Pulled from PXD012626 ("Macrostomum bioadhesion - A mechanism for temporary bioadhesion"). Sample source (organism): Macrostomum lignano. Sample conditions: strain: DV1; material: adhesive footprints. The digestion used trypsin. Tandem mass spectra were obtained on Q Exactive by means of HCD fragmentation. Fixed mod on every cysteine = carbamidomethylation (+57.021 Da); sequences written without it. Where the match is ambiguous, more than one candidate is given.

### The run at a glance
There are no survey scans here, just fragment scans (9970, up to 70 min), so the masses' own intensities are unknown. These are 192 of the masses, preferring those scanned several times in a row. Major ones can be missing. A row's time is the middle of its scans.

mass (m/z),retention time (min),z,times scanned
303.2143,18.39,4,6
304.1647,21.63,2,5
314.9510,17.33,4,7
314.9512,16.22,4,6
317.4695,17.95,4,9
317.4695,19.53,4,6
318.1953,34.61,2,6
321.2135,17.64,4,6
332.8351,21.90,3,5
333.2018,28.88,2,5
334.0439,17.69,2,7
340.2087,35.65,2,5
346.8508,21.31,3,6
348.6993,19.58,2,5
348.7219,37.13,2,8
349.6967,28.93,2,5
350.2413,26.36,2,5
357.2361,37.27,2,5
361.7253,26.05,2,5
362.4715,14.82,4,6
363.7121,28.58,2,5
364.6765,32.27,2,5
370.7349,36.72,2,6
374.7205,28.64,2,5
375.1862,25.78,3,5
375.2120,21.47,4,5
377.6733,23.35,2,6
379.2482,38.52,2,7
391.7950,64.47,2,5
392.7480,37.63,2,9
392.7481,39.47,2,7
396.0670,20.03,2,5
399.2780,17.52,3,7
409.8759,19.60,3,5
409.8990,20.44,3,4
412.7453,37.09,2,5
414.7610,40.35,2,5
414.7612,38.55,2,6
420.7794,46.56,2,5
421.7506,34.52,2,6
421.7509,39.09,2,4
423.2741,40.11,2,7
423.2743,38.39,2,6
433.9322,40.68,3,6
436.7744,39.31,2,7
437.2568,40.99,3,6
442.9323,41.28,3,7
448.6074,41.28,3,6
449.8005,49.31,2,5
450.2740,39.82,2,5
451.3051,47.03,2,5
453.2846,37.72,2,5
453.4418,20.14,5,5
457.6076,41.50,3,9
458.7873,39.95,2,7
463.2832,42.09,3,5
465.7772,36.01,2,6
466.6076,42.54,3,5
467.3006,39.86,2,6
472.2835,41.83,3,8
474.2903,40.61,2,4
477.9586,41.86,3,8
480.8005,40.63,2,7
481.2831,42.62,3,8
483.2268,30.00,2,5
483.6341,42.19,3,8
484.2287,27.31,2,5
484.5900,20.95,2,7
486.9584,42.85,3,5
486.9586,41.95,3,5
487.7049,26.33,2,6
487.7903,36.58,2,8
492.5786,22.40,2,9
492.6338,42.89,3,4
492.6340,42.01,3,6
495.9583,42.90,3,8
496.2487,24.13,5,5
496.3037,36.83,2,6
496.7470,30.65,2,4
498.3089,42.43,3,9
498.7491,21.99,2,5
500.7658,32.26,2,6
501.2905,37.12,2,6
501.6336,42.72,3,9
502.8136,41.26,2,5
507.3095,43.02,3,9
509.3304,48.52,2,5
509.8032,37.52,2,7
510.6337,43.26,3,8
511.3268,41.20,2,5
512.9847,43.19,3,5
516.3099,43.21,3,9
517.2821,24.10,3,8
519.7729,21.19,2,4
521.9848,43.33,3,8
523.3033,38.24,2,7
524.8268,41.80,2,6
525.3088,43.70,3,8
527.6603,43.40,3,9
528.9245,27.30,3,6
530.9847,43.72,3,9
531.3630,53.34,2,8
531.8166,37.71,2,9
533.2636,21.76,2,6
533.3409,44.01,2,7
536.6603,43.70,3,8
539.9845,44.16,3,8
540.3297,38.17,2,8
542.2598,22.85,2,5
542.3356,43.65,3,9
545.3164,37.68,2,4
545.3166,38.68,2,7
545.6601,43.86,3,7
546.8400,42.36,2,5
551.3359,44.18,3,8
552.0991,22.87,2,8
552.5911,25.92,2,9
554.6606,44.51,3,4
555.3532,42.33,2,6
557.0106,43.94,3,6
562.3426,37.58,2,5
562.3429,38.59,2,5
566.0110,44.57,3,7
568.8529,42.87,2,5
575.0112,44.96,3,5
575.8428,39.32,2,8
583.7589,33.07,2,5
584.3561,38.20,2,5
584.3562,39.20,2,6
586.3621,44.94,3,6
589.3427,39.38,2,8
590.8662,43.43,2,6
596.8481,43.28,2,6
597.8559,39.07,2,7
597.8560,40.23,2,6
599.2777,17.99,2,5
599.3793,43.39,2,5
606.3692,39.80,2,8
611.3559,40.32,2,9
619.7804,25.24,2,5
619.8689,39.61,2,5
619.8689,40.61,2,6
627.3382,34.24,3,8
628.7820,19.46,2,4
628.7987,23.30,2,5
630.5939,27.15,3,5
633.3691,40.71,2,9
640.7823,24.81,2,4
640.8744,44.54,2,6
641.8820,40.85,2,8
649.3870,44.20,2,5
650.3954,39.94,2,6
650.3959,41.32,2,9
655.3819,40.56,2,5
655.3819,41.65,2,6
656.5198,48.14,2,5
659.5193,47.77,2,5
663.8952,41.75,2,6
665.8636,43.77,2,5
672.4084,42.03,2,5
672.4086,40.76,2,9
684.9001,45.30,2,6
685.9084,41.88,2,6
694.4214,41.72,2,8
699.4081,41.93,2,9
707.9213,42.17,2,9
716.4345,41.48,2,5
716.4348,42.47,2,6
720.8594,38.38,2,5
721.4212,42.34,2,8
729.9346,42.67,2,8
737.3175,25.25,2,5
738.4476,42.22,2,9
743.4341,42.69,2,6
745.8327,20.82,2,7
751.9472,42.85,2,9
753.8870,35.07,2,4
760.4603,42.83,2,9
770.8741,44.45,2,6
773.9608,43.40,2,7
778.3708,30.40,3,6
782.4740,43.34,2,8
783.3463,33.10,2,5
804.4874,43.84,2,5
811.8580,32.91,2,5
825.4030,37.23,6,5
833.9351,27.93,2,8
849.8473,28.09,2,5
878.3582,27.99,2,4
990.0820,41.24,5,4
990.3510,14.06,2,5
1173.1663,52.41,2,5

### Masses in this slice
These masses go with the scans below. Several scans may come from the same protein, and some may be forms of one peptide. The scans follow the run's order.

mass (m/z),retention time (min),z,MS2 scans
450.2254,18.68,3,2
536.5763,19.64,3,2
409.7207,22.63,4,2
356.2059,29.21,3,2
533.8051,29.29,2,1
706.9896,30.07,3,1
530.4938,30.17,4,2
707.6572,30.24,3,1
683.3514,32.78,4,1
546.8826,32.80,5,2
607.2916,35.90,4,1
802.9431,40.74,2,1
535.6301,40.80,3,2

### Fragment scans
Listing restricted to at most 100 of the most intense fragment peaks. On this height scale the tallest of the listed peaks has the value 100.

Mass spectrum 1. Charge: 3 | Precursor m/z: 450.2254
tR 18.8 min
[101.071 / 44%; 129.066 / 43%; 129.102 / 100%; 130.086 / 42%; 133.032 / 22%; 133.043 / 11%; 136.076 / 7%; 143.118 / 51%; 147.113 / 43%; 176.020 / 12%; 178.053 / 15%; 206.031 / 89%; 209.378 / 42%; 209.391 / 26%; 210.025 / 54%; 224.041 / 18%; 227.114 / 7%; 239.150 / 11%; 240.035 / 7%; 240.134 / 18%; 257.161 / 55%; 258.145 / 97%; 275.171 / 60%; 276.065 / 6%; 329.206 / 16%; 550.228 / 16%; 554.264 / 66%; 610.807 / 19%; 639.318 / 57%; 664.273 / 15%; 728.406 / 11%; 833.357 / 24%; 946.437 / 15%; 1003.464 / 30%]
Annotation:
147.113 → y1
275.171 → y2
550.228 → y4
664.273 → y5
554.264 → y9^2+
610.807 → y10^2+
639.318 → y11^2+
129.066 → b2
129.102 → y1-18
130.086 → y1-17
257.161 → y2-18
258.145 → y2-17
1003.464 → y8-17
101.071 → a2
276.065 → internal CD
133.043 → immonium C(cam)
Best match: AGISRSINCDQK
ID confidence: 99%
Also possible: -

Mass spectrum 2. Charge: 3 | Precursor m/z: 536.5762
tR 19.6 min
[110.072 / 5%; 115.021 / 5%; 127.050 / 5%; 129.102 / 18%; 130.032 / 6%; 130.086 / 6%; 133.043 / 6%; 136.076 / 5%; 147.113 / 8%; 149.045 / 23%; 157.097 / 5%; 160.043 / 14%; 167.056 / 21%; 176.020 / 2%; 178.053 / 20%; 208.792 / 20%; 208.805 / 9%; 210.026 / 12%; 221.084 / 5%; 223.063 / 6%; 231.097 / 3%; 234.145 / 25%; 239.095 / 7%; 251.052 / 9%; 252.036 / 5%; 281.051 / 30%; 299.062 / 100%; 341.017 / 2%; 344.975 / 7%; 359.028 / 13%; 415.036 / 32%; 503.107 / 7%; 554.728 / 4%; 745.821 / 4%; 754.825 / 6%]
Annotation:
147.113 → y1
234.145 → y2
554.728 → y9^2+
754.825 → y13^2+
157.097 → b2
130.086 → y1-17
745.821 → y13-18^2+
129.102 → a2
133.043 → immonium C(cam)
Best match: VGTEICRCPEGDSK
ID confidence: 90%
Also possible: -

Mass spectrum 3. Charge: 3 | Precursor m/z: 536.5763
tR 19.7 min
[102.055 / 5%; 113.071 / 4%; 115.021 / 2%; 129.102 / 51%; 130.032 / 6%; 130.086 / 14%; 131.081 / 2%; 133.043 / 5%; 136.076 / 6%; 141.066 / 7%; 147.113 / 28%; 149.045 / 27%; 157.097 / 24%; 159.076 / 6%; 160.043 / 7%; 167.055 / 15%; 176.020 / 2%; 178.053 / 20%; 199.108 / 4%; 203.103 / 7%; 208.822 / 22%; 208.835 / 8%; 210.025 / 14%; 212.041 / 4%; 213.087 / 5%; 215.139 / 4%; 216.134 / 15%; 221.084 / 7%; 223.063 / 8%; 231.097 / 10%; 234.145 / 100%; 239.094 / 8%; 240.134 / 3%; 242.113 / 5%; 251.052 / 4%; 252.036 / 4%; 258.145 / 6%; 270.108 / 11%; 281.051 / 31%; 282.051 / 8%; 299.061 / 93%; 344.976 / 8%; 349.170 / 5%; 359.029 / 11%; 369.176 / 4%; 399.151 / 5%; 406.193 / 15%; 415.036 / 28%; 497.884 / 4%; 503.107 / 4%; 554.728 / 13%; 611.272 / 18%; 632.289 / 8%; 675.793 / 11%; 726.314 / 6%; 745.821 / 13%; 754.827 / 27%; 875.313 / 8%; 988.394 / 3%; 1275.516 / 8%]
The same precursor as scan 2 and at about the same time. Shared peaks include that scan's b2, y1, y2, y9^2+ and y13^2+.
Annotation:
147.113 → y1
234.145 → y2
349.170 → y3
406.193 → y4
632.289 → y6
554.728 → y9^2+
611.272 → y10^2+
675.793 → y11^2+
726.314 → y12^2+
754.827 → y13^2+
157.097 → b2
258.145 → b3
130.086 → y1-17
216.134 → y2-18
745.821 → y13-18^2+
240.134 → b3-18
369.176 → b4-18
129.102 → a2
131.081 → internal GT-28
141.066 → internal GT-18
159.076 → internal GT
203.103 → internal TE-28
213.087 → internal TE-18
231.097 → internal TE
399.151 → internal PEGD
102.055 → immonium E
133.043 → immonium C(cam)
Best match: VGTEICRCPEGDSK
ID confidence: 99%
Also possible: -

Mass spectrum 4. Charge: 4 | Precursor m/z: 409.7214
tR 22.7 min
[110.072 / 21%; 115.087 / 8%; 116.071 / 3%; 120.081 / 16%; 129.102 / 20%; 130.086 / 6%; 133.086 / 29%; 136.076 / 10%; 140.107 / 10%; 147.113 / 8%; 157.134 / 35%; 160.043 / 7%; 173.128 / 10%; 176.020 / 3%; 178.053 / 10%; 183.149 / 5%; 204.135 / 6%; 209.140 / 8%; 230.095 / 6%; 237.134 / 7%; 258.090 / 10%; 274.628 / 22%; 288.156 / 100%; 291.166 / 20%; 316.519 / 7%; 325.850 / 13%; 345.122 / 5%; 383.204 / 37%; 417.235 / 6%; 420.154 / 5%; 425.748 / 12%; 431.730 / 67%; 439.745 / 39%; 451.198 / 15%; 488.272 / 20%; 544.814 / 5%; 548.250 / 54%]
Annotation:
147.113 → y1
204.135 → y2
291.166 → y3
451.198 → y4
548.250 → y5
274.628 → y5^2+
237.134 → b2
383.204 → b6^2+
439.745 → b7^2+
488.272 → b8^2+
325.850 → b8^3+
544.814 → b9^2+
129.102 → y1-18
130.086 → y1-17
209.140 → a2
230.095 → internal PC-28
258.090 → internal PC
345.122 → internal PCS
110.072 → immonium H
Best match: HVKREDIPIPCSGK
ID confidence: 99%
Also possible: -

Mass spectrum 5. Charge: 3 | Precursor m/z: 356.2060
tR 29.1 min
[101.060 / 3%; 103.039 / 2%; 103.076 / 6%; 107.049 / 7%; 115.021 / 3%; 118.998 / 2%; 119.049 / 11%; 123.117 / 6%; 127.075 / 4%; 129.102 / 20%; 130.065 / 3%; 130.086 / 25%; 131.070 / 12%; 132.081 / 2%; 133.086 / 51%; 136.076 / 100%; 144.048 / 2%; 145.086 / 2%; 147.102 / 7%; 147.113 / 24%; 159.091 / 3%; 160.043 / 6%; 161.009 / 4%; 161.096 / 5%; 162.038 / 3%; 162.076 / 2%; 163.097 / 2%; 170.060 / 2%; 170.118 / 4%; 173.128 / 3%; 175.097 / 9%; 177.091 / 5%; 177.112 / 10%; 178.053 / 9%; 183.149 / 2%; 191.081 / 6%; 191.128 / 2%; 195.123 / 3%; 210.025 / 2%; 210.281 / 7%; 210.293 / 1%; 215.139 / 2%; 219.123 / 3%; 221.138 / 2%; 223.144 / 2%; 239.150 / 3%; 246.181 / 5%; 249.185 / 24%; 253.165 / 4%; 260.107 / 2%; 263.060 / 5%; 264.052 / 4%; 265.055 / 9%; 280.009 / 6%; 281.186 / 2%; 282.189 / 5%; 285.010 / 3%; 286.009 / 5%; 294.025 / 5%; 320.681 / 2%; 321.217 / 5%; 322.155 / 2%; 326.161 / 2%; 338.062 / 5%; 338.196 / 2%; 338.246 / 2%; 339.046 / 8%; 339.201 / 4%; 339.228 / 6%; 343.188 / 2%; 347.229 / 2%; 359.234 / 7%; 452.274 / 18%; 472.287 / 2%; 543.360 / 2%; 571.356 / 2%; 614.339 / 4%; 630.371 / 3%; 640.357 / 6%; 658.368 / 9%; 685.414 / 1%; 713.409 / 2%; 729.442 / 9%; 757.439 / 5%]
Annotation:
147.113 → y1
246.181 → y2
347.229 → y3
281.186 → y5^2+
359.234 → y6^2+
452.274 → y7^2+
129.102 → y1-18
130.086 → y1-17
322.155 → a2
472.287 → internal RLTT
136.076 → immonium Y
159.091 → immonium W
Best match: YWRLTTVK
ID confidence: 99%
Also possible: -

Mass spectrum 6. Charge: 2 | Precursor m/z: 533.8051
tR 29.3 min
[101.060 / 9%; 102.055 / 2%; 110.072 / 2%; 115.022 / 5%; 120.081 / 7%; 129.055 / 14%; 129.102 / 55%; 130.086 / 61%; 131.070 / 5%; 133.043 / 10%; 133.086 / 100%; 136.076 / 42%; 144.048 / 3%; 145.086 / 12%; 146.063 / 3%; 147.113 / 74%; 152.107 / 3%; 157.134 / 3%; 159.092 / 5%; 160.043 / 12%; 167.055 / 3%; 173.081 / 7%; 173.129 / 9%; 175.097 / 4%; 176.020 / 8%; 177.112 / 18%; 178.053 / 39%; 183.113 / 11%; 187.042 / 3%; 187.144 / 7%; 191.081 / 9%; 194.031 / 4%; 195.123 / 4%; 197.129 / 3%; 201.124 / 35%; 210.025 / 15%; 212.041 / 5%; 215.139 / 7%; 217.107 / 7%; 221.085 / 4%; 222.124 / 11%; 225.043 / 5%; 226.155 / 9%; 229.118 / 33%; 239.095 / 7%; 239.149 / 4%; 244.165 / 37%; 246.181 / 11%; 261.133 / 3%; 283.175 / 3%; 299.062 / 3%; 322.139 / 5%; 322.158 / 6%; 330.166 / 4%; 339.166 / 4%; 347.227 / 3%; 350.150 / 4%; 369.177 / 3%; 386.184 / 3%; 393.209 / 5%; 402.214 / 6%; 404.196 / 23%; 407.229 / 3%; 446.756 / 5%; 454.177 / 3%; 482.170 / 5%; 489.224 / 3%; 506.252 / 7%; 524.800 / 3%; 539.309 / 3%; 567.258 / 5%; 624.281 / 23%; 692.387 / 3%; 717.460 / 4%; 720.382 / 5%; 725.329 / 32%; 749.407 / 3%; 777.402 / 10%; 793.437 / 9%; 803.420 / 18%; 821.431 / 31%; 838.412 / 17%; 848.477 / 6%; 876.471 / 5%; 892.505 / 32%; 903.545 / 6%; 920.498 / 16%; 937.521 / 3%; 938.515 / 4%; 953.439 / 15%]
Same neutral mass as scan 5, at another charge and at about the same time. The peaks in common include that scan's y1, y2 and y3.
Annotation:
147.113 → y1
246.181 → y2
347.227 → y3
717.460 → y6
903.545 → y7
350.150 → b2
506.252 → b3
720.382 → b5
821.431 → b6
920.498 → b7
129.102 → y1-18
130.086 → y1-17
489.224 → b3-17
803.420 → b6-18
402.214 → b6-18^2+
322.158 → a2
692.387 → a5
793.437 → a6
892.505 → a7
524.800 → precursor-18^2+
136.076 → immonium Y
159.092 → immonium W
Best match: YWRLTTVK
ID confidence: 99%
Also possible: -

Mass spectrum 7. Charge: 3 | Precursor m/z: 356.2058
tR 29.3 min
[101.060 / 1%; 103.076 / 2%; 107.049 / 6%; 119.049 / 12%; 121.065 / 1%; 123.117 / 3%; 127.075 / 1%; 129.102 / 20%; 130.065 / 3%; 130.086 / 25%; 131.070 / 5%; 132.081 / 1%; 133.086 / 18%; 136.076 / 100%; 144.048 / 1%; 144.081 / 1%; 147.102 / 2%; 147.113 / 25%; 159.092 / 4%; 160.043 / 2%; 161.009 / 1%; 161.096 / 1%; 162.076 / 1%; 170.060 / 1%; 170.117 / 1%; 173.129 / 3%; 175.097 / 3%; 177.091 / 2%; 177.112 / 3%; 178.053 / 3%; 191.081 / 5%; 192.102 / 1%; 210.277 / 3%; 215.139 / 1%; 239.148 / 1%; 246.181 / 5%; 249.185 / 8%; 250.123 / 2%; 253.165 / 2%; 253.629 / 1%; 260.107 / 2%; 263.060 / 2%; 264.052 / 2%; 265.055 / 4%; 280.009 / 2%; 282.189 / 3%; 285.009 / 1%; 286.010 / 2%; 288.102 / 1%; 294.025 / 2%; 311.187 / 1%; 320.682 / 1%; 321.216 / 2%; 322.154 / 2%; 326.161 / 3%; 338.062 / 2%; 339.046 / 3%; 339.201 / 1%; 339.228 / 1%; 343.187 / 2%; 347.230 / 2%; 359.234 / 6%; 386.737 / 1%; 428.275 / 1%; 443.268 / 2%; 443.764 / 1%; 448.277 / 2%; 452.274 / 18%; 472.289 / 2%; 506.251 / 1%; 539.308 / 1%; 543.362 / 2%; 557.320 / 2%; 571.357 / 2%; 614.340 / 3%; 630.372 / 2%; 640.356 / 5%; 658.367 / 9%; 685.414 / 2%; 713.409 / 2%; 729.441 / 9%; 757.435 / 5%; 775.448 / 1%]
The same neutral mass as scan 6, in a different charge state and at about the same time. Shared peaks include that scan's b3, y1, y2 and y3.
Annotation:
147.113 → y1
246.181 → y2
347.230 → y3
448.277 → y4
359.234 → y6^2+
452.274 → y7^2+
506.251 → b3
253.629 → b3^2+
129.102 → y1-18
130.086 → y1-17
443.268 → y7-18^2+
443.764 → y7-17^2+
322.154 → a2
215.139 → internal LT
343.187 → internal WR
472.289 → internal RLTT
557.320 → internal WRLT
136.076 → immonium Y
159.092 → immonium W
Best match: YWRLTTVK
ID confidence: 99%
Also possible: -

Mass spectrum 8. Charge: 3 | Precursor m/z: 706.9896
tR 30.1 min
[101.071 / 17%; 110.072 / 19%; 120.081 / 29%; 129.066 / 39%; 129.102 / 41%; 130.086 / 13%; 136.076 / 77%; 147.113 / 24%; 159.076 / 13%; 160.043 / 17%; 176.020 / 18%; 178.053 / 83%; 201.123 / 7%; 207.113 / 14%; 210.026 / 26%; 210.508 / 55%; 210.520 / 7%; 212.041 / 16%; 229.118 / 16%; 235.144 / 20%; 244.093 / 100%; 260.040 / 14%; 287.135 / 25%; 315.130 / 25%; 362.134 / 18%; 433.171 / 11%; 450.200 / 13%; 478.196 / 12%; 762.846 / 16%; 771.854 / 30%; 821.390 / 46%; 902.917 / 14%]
Annotation:
147.113 → y1
771.854 → y12^2+
821.390 → y13^2+
902.917 → y14^2+
129.066 → b2
244.093 → b3
315.130 → b4
478.196 → b5
129.102 → y1-18
130.086 → y1-17
762.846 → y12-18^2+
101.071 → a2
287.135 → a4
450.200 → a5
201.123 → internal VE-28
229.118 → internal VE
110.072 → immonium H
136.076 → immonium Y
Best match: AGDAYVEYTTHYRLCGDK
ID confidence: 90%
Also possible: -

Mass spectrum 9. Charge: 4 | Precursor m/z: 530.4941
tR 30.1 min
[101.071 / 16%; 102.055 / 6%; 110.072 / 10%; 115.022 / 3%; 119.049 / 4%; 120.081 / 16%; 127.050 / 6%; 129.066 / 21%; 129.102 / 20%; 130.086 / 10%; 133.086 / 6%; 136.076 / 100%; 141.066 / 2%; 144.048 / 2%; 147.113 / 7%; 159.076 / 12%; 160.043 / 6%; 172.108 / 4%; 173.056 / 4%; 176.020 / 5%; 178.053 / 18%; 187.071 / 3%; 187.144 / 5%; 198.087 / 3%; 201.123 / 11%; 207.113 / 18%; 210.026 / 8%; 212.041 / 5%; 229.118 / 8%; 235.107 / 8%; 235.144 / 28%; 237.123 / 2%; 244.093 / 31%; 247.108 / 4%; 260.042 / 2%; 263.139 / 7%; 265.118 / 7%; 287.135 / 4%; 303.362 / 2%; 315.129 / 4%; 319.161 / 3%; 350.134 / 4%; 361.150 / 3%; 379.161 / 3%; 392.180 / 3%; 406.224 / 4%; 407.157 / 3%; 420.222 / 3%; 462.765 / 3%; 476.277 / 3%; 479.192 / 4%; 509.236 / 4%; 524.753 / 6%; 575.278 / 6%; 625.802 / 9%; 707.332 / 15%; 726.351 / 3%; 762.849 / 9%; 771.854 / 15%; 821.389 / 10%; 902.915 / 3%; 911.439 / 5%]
The same neutral mass as scan 8, at another charge and at about the same time. The peaks in common include that scan's b2, b3, b4, y1, y12^2+, y13^2+ and y14^2+.
Annotation:
147.113 → y1
319.161 → y3
479.192 → y4
911.439 → y7
524.753 → y8^2+
575.278 → y9^2+
625.802 → y10^2+
707.332 → y11^2+
771.854 → y12^2+
821.389 → y13^2+
902.915 → y14^2+
129.066 → b2
244.093 → b3
315.129 → b4
129.102 → y1-18
130.086 → y1-17
762.849 → y12-18^2+
101.071 → a2
287.135 → a4
159.076 → internal DA-28
173.056 → internal GD
187.071 → internal DA
201.123 → internal VE-28
207.113 → internal AY-28
229.118 → internal VE
235.107 → internal AY
235.144 → internal YV-28
237.123 → internal YT-28
247.108 → internal YT-18
263.139 → internal YV
265.118 → internal YT
350.134 → internal DAY
392.180 → internal YVE
407.157 → internal GDAY
102.055 → immonium E
110.072 → immonium H
136.076 → immonium Y
Best match: AGDAYVEYTTHYRLCGDK
ID confidence: 99%
Also possible: -

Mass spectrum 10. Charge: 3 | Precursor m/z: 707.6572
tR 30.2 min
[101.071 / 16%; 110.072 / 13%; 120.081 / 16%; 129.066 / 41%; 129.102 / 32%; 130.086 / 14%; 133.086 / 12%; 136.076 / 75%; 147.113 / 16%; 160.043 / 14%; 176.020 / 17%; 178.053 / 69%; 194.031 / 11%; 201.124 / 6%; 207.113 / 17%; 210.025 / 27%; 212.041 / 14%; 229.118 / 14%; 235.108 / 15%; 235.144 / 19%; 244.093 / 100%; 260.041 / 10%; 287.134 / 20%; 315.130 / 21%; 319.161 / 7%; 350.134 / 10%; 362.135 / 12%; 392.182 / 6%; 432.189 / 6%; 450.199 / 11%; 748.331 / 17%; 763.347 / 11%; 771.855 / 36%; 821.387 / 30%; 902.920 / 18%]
Annotation:
147.113 → y1
319.161 → y3
771.855 → y12^2+
821.387 → y13^2+
902.920 → y14^2+
129.066 → b2
244.093 → b3
315.130 → b4
129.102 → y1-18
130.086 → y1-17
763.347 → y12-17^2+
101.071 → a2
287.134 → a4
201.124 → internal VE-28
207.113 → internal AY-28
229.118 → internal VE
235.108 → internal AY
350.134 → internal DAY
392.182 → internal YVE
110.072 → immonium H
136.076 → immonium Y
Best match: AGDAYVEYTTHYRLCGDK isolated at M+2
ID confidence: 90%
Also possible: -

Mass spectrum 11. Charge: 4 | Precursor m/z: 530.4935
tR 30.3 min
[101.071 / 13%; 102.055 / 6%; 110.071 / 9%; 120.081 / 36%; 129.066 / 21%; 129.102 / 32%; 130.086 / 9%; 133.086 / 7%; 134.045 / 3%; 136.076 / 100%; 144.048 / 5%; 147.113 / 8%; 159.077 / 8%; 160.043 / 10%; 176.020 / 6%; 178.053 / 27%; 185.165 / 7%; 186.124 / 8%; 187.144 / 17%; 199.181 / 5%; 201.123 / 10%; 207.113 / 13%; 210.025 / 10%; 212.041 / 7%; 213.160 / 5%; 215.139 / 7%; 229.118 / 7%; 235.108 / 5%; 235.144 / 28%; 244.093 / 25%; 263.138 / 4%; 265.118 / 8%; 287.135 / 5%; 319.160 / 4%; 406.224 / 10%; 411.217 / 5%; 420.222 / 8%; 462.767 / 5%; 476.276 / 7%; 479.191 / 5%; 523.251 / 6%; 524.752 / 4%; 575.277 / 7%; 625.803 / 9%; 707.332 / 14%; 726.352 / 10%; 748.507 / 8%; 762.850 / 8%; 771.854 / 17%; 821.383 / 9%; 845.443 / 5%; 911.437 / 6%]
Same neutral mass as scan 8, in a different charge state and at about the same time. The peaks in common include scan 8's b2, b3, y1, y12^2+ and y13^2+.
Annotation:
147.113 → y1
319.160 → y3
479.191 → y4
911.437 → y7
524.752 → y8^2+
575.277 → y9^2+
625.803 → y10^2+
707.332 → y11^2+
771.854 → y12^2+
821.383 → y13^2+
129.066 → b2
244.093 → b3
129.102 → y1-18
130.086 → y1-17
762.850 → y12-18^2+
101.071 → a2
201.123 → internal VE-28
207.113 → internal AY-28
229.118 → internal VE
235.108 → internal AY
235.144 → internal YV-28
263.138 → internal YV
265.118 → internal YT
102.055 → immonium E
110.071 → immonium H
136.076 → immonium Y
Best match: AGDAYVEYTTHYRLCGDK
ID confidence: 99%
Also possible: -

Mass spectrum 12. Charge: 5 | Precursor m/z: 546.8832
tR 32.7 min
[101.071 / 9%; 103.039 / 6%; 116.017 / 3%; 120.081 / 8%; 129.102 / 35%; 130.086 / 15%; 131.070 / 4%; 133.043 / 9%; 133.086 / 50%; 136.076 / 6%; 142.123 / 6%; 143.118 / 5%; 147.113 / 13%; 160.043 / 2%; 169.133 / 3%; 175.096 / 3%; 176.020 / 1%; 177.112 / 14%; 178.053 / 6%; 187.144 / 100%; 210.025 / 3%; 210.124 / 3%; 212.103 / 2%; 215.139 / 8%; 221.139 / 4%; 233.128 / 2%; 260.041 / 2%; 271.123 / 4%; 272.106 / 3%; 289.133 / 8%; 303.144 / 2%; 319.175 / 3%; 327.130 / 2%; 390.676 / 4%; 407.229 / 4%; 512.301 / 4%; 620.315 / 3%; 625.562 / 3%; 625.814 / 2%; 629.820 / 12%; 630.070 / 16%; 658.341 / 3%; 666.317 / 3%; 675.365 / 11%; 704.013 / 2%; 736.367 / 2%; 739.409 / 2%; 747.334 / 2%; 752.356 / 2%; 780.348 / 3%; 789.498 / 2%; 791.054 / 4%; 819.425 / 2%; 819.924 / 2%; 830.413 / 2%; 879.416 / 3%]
Annotation:
147.113 → y1
407.229 → y3
789.498 → y6
512.301 → y8^2+
675.365 → y11^2+
739.409 → y12^2+
819.425 → y13^2+
215.139 → b2
129.102 → y1-18
130.086 → y1-17
187.144 → a2
327.130 → internal PND
120.081 → immonium F
133.043 → immonium C(cam)
136.076 → immonium Y
819.924 → y13^2+ isotope
Best match: TIYRVSNCVCKPNDSFIRIPYK
ID confidence: 90%
Also possible: -

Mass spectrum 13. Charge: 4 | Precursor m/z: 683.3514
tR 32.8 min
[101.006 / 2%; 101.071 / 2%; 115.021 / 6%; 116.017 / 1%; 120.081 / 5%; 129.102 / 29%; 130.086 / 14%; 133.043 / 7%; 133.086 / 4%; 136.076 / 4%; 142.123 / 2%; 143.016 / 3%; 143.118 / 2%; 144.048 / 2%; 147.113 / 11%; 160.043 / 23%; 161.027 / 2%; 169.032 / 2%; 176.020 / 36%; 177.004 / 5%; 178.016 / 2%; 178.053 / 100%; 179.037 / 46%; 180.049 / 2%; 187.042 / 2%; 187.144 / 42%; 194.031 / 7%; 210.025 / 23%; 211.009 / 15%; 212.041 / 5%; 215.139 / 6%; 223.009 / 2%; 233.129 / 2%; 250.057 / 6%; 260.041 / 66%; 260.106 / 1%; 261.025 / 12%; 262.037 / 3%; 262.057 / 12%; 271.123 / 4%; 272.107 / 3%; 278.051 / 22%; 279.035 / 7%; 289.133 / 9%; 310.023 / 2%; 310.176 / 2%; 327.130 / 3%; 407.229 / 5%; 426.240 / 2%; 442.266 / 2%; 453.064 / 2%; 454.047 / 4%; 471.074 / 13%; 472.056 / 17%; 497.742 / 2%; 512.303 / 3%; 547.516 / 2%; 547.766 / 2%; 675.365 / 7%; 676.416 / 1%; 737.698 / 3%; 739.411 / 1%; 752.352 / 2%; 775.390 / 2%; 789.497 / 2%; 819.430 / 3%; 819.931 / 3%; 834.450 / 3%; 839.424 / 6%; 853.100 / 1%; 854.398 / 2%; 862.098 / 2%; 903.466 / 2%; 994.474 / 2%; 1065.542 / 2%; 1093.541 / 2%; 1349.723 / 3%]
The same neutral mass as scan 12, in a different charge state and at about the same time. The peaks in common include that scan's b2, y1, y3, y6, y8^2+, y11^2+, y12^2+ and y13^2+.
Annotation:
147.113 → y1
310.176 → y2
407.229 → y3
676.416 → y5
789.497 → y6
512.303 → y8^2+
1349.723 → y11
675.365 → y11^2+
739.411 → y12^2+
819.430 → y13^2+
839.424 → y20^3+
215.139 → b2
834.450 → b7
994.474 → b8
497.742 → b8^2+
1093.541 → b9
854.398 → b14^2+
737.698 → b18^3+
775.390 → b19^3+
862.098 → b21^3+
129.102 → y1-18
130.086 → y1-17
187.144 → a2
120.081 → immonium F
133.043 → immonium C(cam)
136.076 → immonium Y
819.931 → y13^2+ isotope
Best match: TIYRVSNCVCKPNDSFIRIPYK
ID confidence: 99%
Also possible: -

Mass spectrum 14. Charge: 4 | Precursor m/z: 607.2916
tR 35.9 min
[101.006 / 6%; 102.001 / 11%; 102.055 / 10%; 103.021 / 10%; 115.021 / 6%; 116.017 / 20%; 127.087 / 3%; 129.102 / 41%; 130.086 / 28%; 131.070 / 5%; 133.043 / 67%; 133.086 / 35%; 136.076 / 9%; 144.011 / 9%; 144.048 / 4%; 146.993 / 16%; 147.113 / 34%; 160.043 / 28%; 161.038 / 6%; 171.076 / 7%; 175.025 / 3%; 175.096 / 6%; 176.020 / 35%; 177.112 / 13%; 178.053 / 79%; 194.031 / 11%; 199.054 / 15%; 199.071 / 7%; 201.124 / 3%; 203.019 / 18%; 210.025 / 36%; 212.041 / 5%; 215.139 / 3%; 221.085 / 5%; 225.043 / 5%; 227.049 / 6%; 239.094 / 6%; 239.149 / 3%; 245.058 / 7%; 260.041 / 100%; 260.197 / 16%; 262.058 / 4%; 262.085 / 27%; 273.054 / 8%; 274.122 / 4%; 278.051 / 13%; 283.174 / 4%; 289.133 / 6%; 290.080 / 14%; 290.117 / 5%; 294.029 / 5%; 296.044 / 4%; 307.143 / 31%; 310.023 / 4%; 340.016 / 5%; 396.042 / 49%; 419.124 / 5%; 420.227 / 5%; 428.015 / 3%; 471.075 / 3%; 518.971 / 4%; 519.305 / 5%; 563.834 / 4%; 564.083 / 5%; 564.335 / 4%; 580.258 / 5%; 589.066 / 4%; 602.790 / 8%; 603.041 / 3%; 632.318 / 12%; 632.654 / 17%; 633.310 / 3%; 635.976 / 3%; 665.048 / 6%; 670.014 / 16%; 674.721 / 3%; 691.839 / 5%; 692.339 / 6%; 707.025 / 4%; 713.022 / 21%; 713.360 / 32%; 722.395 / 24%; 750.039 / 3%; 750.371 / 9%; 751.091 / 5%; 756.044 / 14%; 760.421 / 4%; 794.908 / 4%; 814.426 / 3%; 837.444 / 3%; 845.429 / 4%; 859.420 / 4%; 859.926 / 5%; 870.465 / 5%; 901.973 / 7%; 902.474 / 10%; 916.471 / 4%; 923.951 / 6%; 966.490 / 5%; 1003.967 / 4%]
Annotation:
147.113 → y1
307.143 → y2
420.227 → y3
580.258 → y4
691.839 → y10^2+
632.318 → y14^3+
670.014 → y15^3+
713.022 → y16^3+
756.044 → y17^3+
290.080 → b2
419.124 → b3
923.951 → b14^2+
1003.967 → b15^2+
129.102 → y1-18
130.086 → y1-17
289.133 → y2-18
290.117 → y2-17
133.043 → a1
262.085 → a2
602.790 → precursor-18^4+
102.055 → immonium E
136.076 → immonium Y
603.041 → precursor-18^4+ isotope
632.654 → y14^3+ isotope
692.339 → y10^2+ isotope
713.360 → y16^3+ isotope
Best match: CEEINRIEIRYPCLCICK
ID confidence: 98%
Also possible: -

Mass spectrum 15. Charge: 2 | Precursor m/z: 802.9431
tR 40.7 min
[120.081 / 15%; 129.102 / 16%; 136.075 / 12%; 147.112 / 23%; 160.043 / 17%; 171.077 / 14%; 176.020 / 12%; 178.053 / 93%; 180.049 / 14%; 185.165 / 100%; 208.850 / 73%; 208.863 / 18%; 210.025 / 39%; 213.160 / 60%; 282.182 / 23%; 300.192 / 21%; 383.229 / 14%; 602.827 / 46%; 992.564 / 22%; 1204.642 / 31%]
Annotation:
147.112 → y1
992.564 → y8
1204.642 → y10
602.827 → y10^2+
213.160 → b2
300.192 → b3
129.102 → y1-18
282.182 → b3-18
383.229 → b4-18
185.165 → a2
120.081 → immonium F
Best match: VLSTPDGSVWRLFK
ID confidence: 90%
Also possible: -

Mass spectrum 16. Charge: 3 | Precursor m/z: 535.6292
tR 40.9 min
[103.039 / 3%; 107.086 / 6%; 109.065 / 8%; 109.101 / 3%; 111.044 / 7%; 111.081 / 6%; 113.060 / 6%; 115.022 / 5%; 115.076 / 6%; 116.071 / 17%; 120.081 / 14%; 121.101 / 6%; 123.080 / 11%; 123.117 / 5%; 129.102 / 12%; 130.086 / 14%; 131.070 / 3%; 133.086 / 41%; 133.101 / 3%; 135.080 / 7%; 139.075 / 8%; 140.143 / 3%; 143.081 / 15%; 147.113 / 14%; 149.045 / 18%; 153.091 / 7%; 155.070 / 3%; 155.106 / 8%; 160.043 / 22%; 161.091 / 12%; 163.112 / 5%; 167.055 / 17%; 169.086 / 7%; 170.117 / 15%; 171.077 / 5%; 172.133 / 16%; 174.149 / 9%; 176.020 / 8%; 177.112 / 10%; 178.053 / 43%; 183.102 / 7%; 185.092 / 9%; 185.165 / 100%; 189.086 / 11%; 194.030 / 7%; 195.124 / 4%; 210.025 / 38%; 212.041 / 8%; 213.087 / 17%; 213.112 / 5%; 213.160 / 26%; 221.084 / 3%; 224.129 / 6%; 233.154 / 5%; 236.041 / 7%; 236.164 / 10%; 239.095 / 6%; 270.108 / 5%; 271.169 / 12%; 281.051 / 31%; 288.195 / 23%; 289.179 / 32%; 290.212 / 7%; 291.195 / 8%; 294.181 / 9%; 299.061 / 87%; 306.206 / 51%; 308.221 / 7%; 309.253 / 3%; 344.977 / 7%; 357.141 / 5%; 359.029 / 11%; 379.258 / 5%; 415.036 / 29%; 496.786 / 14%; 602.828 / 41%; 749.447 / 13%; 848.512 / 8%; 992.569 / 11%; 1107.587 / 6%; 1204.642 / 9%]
Same neutral mass as scan 15, in a different charge state and at about the same time. Recurring here: that scan's b2, y1, y8, y10 and y10^2+.
Annotation:
147.113 → y1
294.181 → y2
749.447 → y5
848.512 → y6
992.569 → y8
496.786 → y8^2+
1107.587 → y9
1204.642 → y10
602.828 → y10^2+
213.160 → b2
129.102 → y1-18
130.086 → y1-17
185.165 → a2
270.108 → internal PDG
357.141 → internal PDGS
120.081 → immonium F
Best match: VLSTPDGSVWRLFK
ID confidence: 99%
Also possible: -

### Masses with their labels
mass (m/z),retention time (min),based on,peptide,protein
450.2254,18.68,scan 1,AGISRSINCDQK,VWFA domain-containing protein (A0A1I8G8D6)
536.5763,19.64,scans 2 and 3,VGTEICRCPEGDSK,VWFA domain-containing protein (A0A1I8G8D6)
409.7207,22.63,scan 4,HVKREDIPIPCSGK,VWFA domain-containing protein (A0A1I8G8D6)
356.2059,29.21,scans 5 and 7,YWRLTTVK,VWFA domain-containing protein (A0A1I8G8D6)
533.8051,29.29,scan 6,YWRLTTVK,VWFA domain-containing protein (A0A1I8G8D6)
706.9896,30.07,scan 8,AGDAYVEYTTHYRLCGDK,VWFA domain-containing protein (A0A1I8G8D6)
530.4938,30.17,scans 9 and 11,AGDAYVEYTTHYRLCGDK,VWFA domain-containing protein (A0A1I8G8D6)
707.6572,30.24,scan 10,AGDAYVEYTTHYRLCGDK isolated at M+2,VWFA domain-containing protein (A0A1I8G8D6)
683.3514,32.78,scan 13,TIYRVSNCVCKPNDSFIRIPYK,VWFA domain-containing protein (A0A1I8G8D6)
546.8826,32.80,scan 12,TIYRVSNCVCKPNDSFIRIPYK,VWFA domain-containing protein (A0A1I8G8D6)
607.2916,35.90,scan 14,CEEINRIEIRYPCLCICK,VWFA domain-containing protein (A0A1I8G8D6)
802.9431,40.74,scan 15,VLSTPDGSVWRLFK,VWFA domain-containing protein (A0A1I8G8D6)
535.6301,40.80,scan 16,VLSTPDGSVWRLFK,VWFA domain-containing protein (A0A1I8G8D6)

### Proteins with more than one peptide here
- Scans 1, 2, 3, 4, 5, 6, 7, 8, 9, 10, 11, 12, 13, 14, 15 and 16: 8 peptides of VWFA domain-containing protein (A0A1I8G8D6). These scans cover residues 1606-1619, 1621-1642, 1691-1708, 1719-1726, 1789-1802, 1808-1825, 1843-1854 and 1922-1935 of its 6131 residues.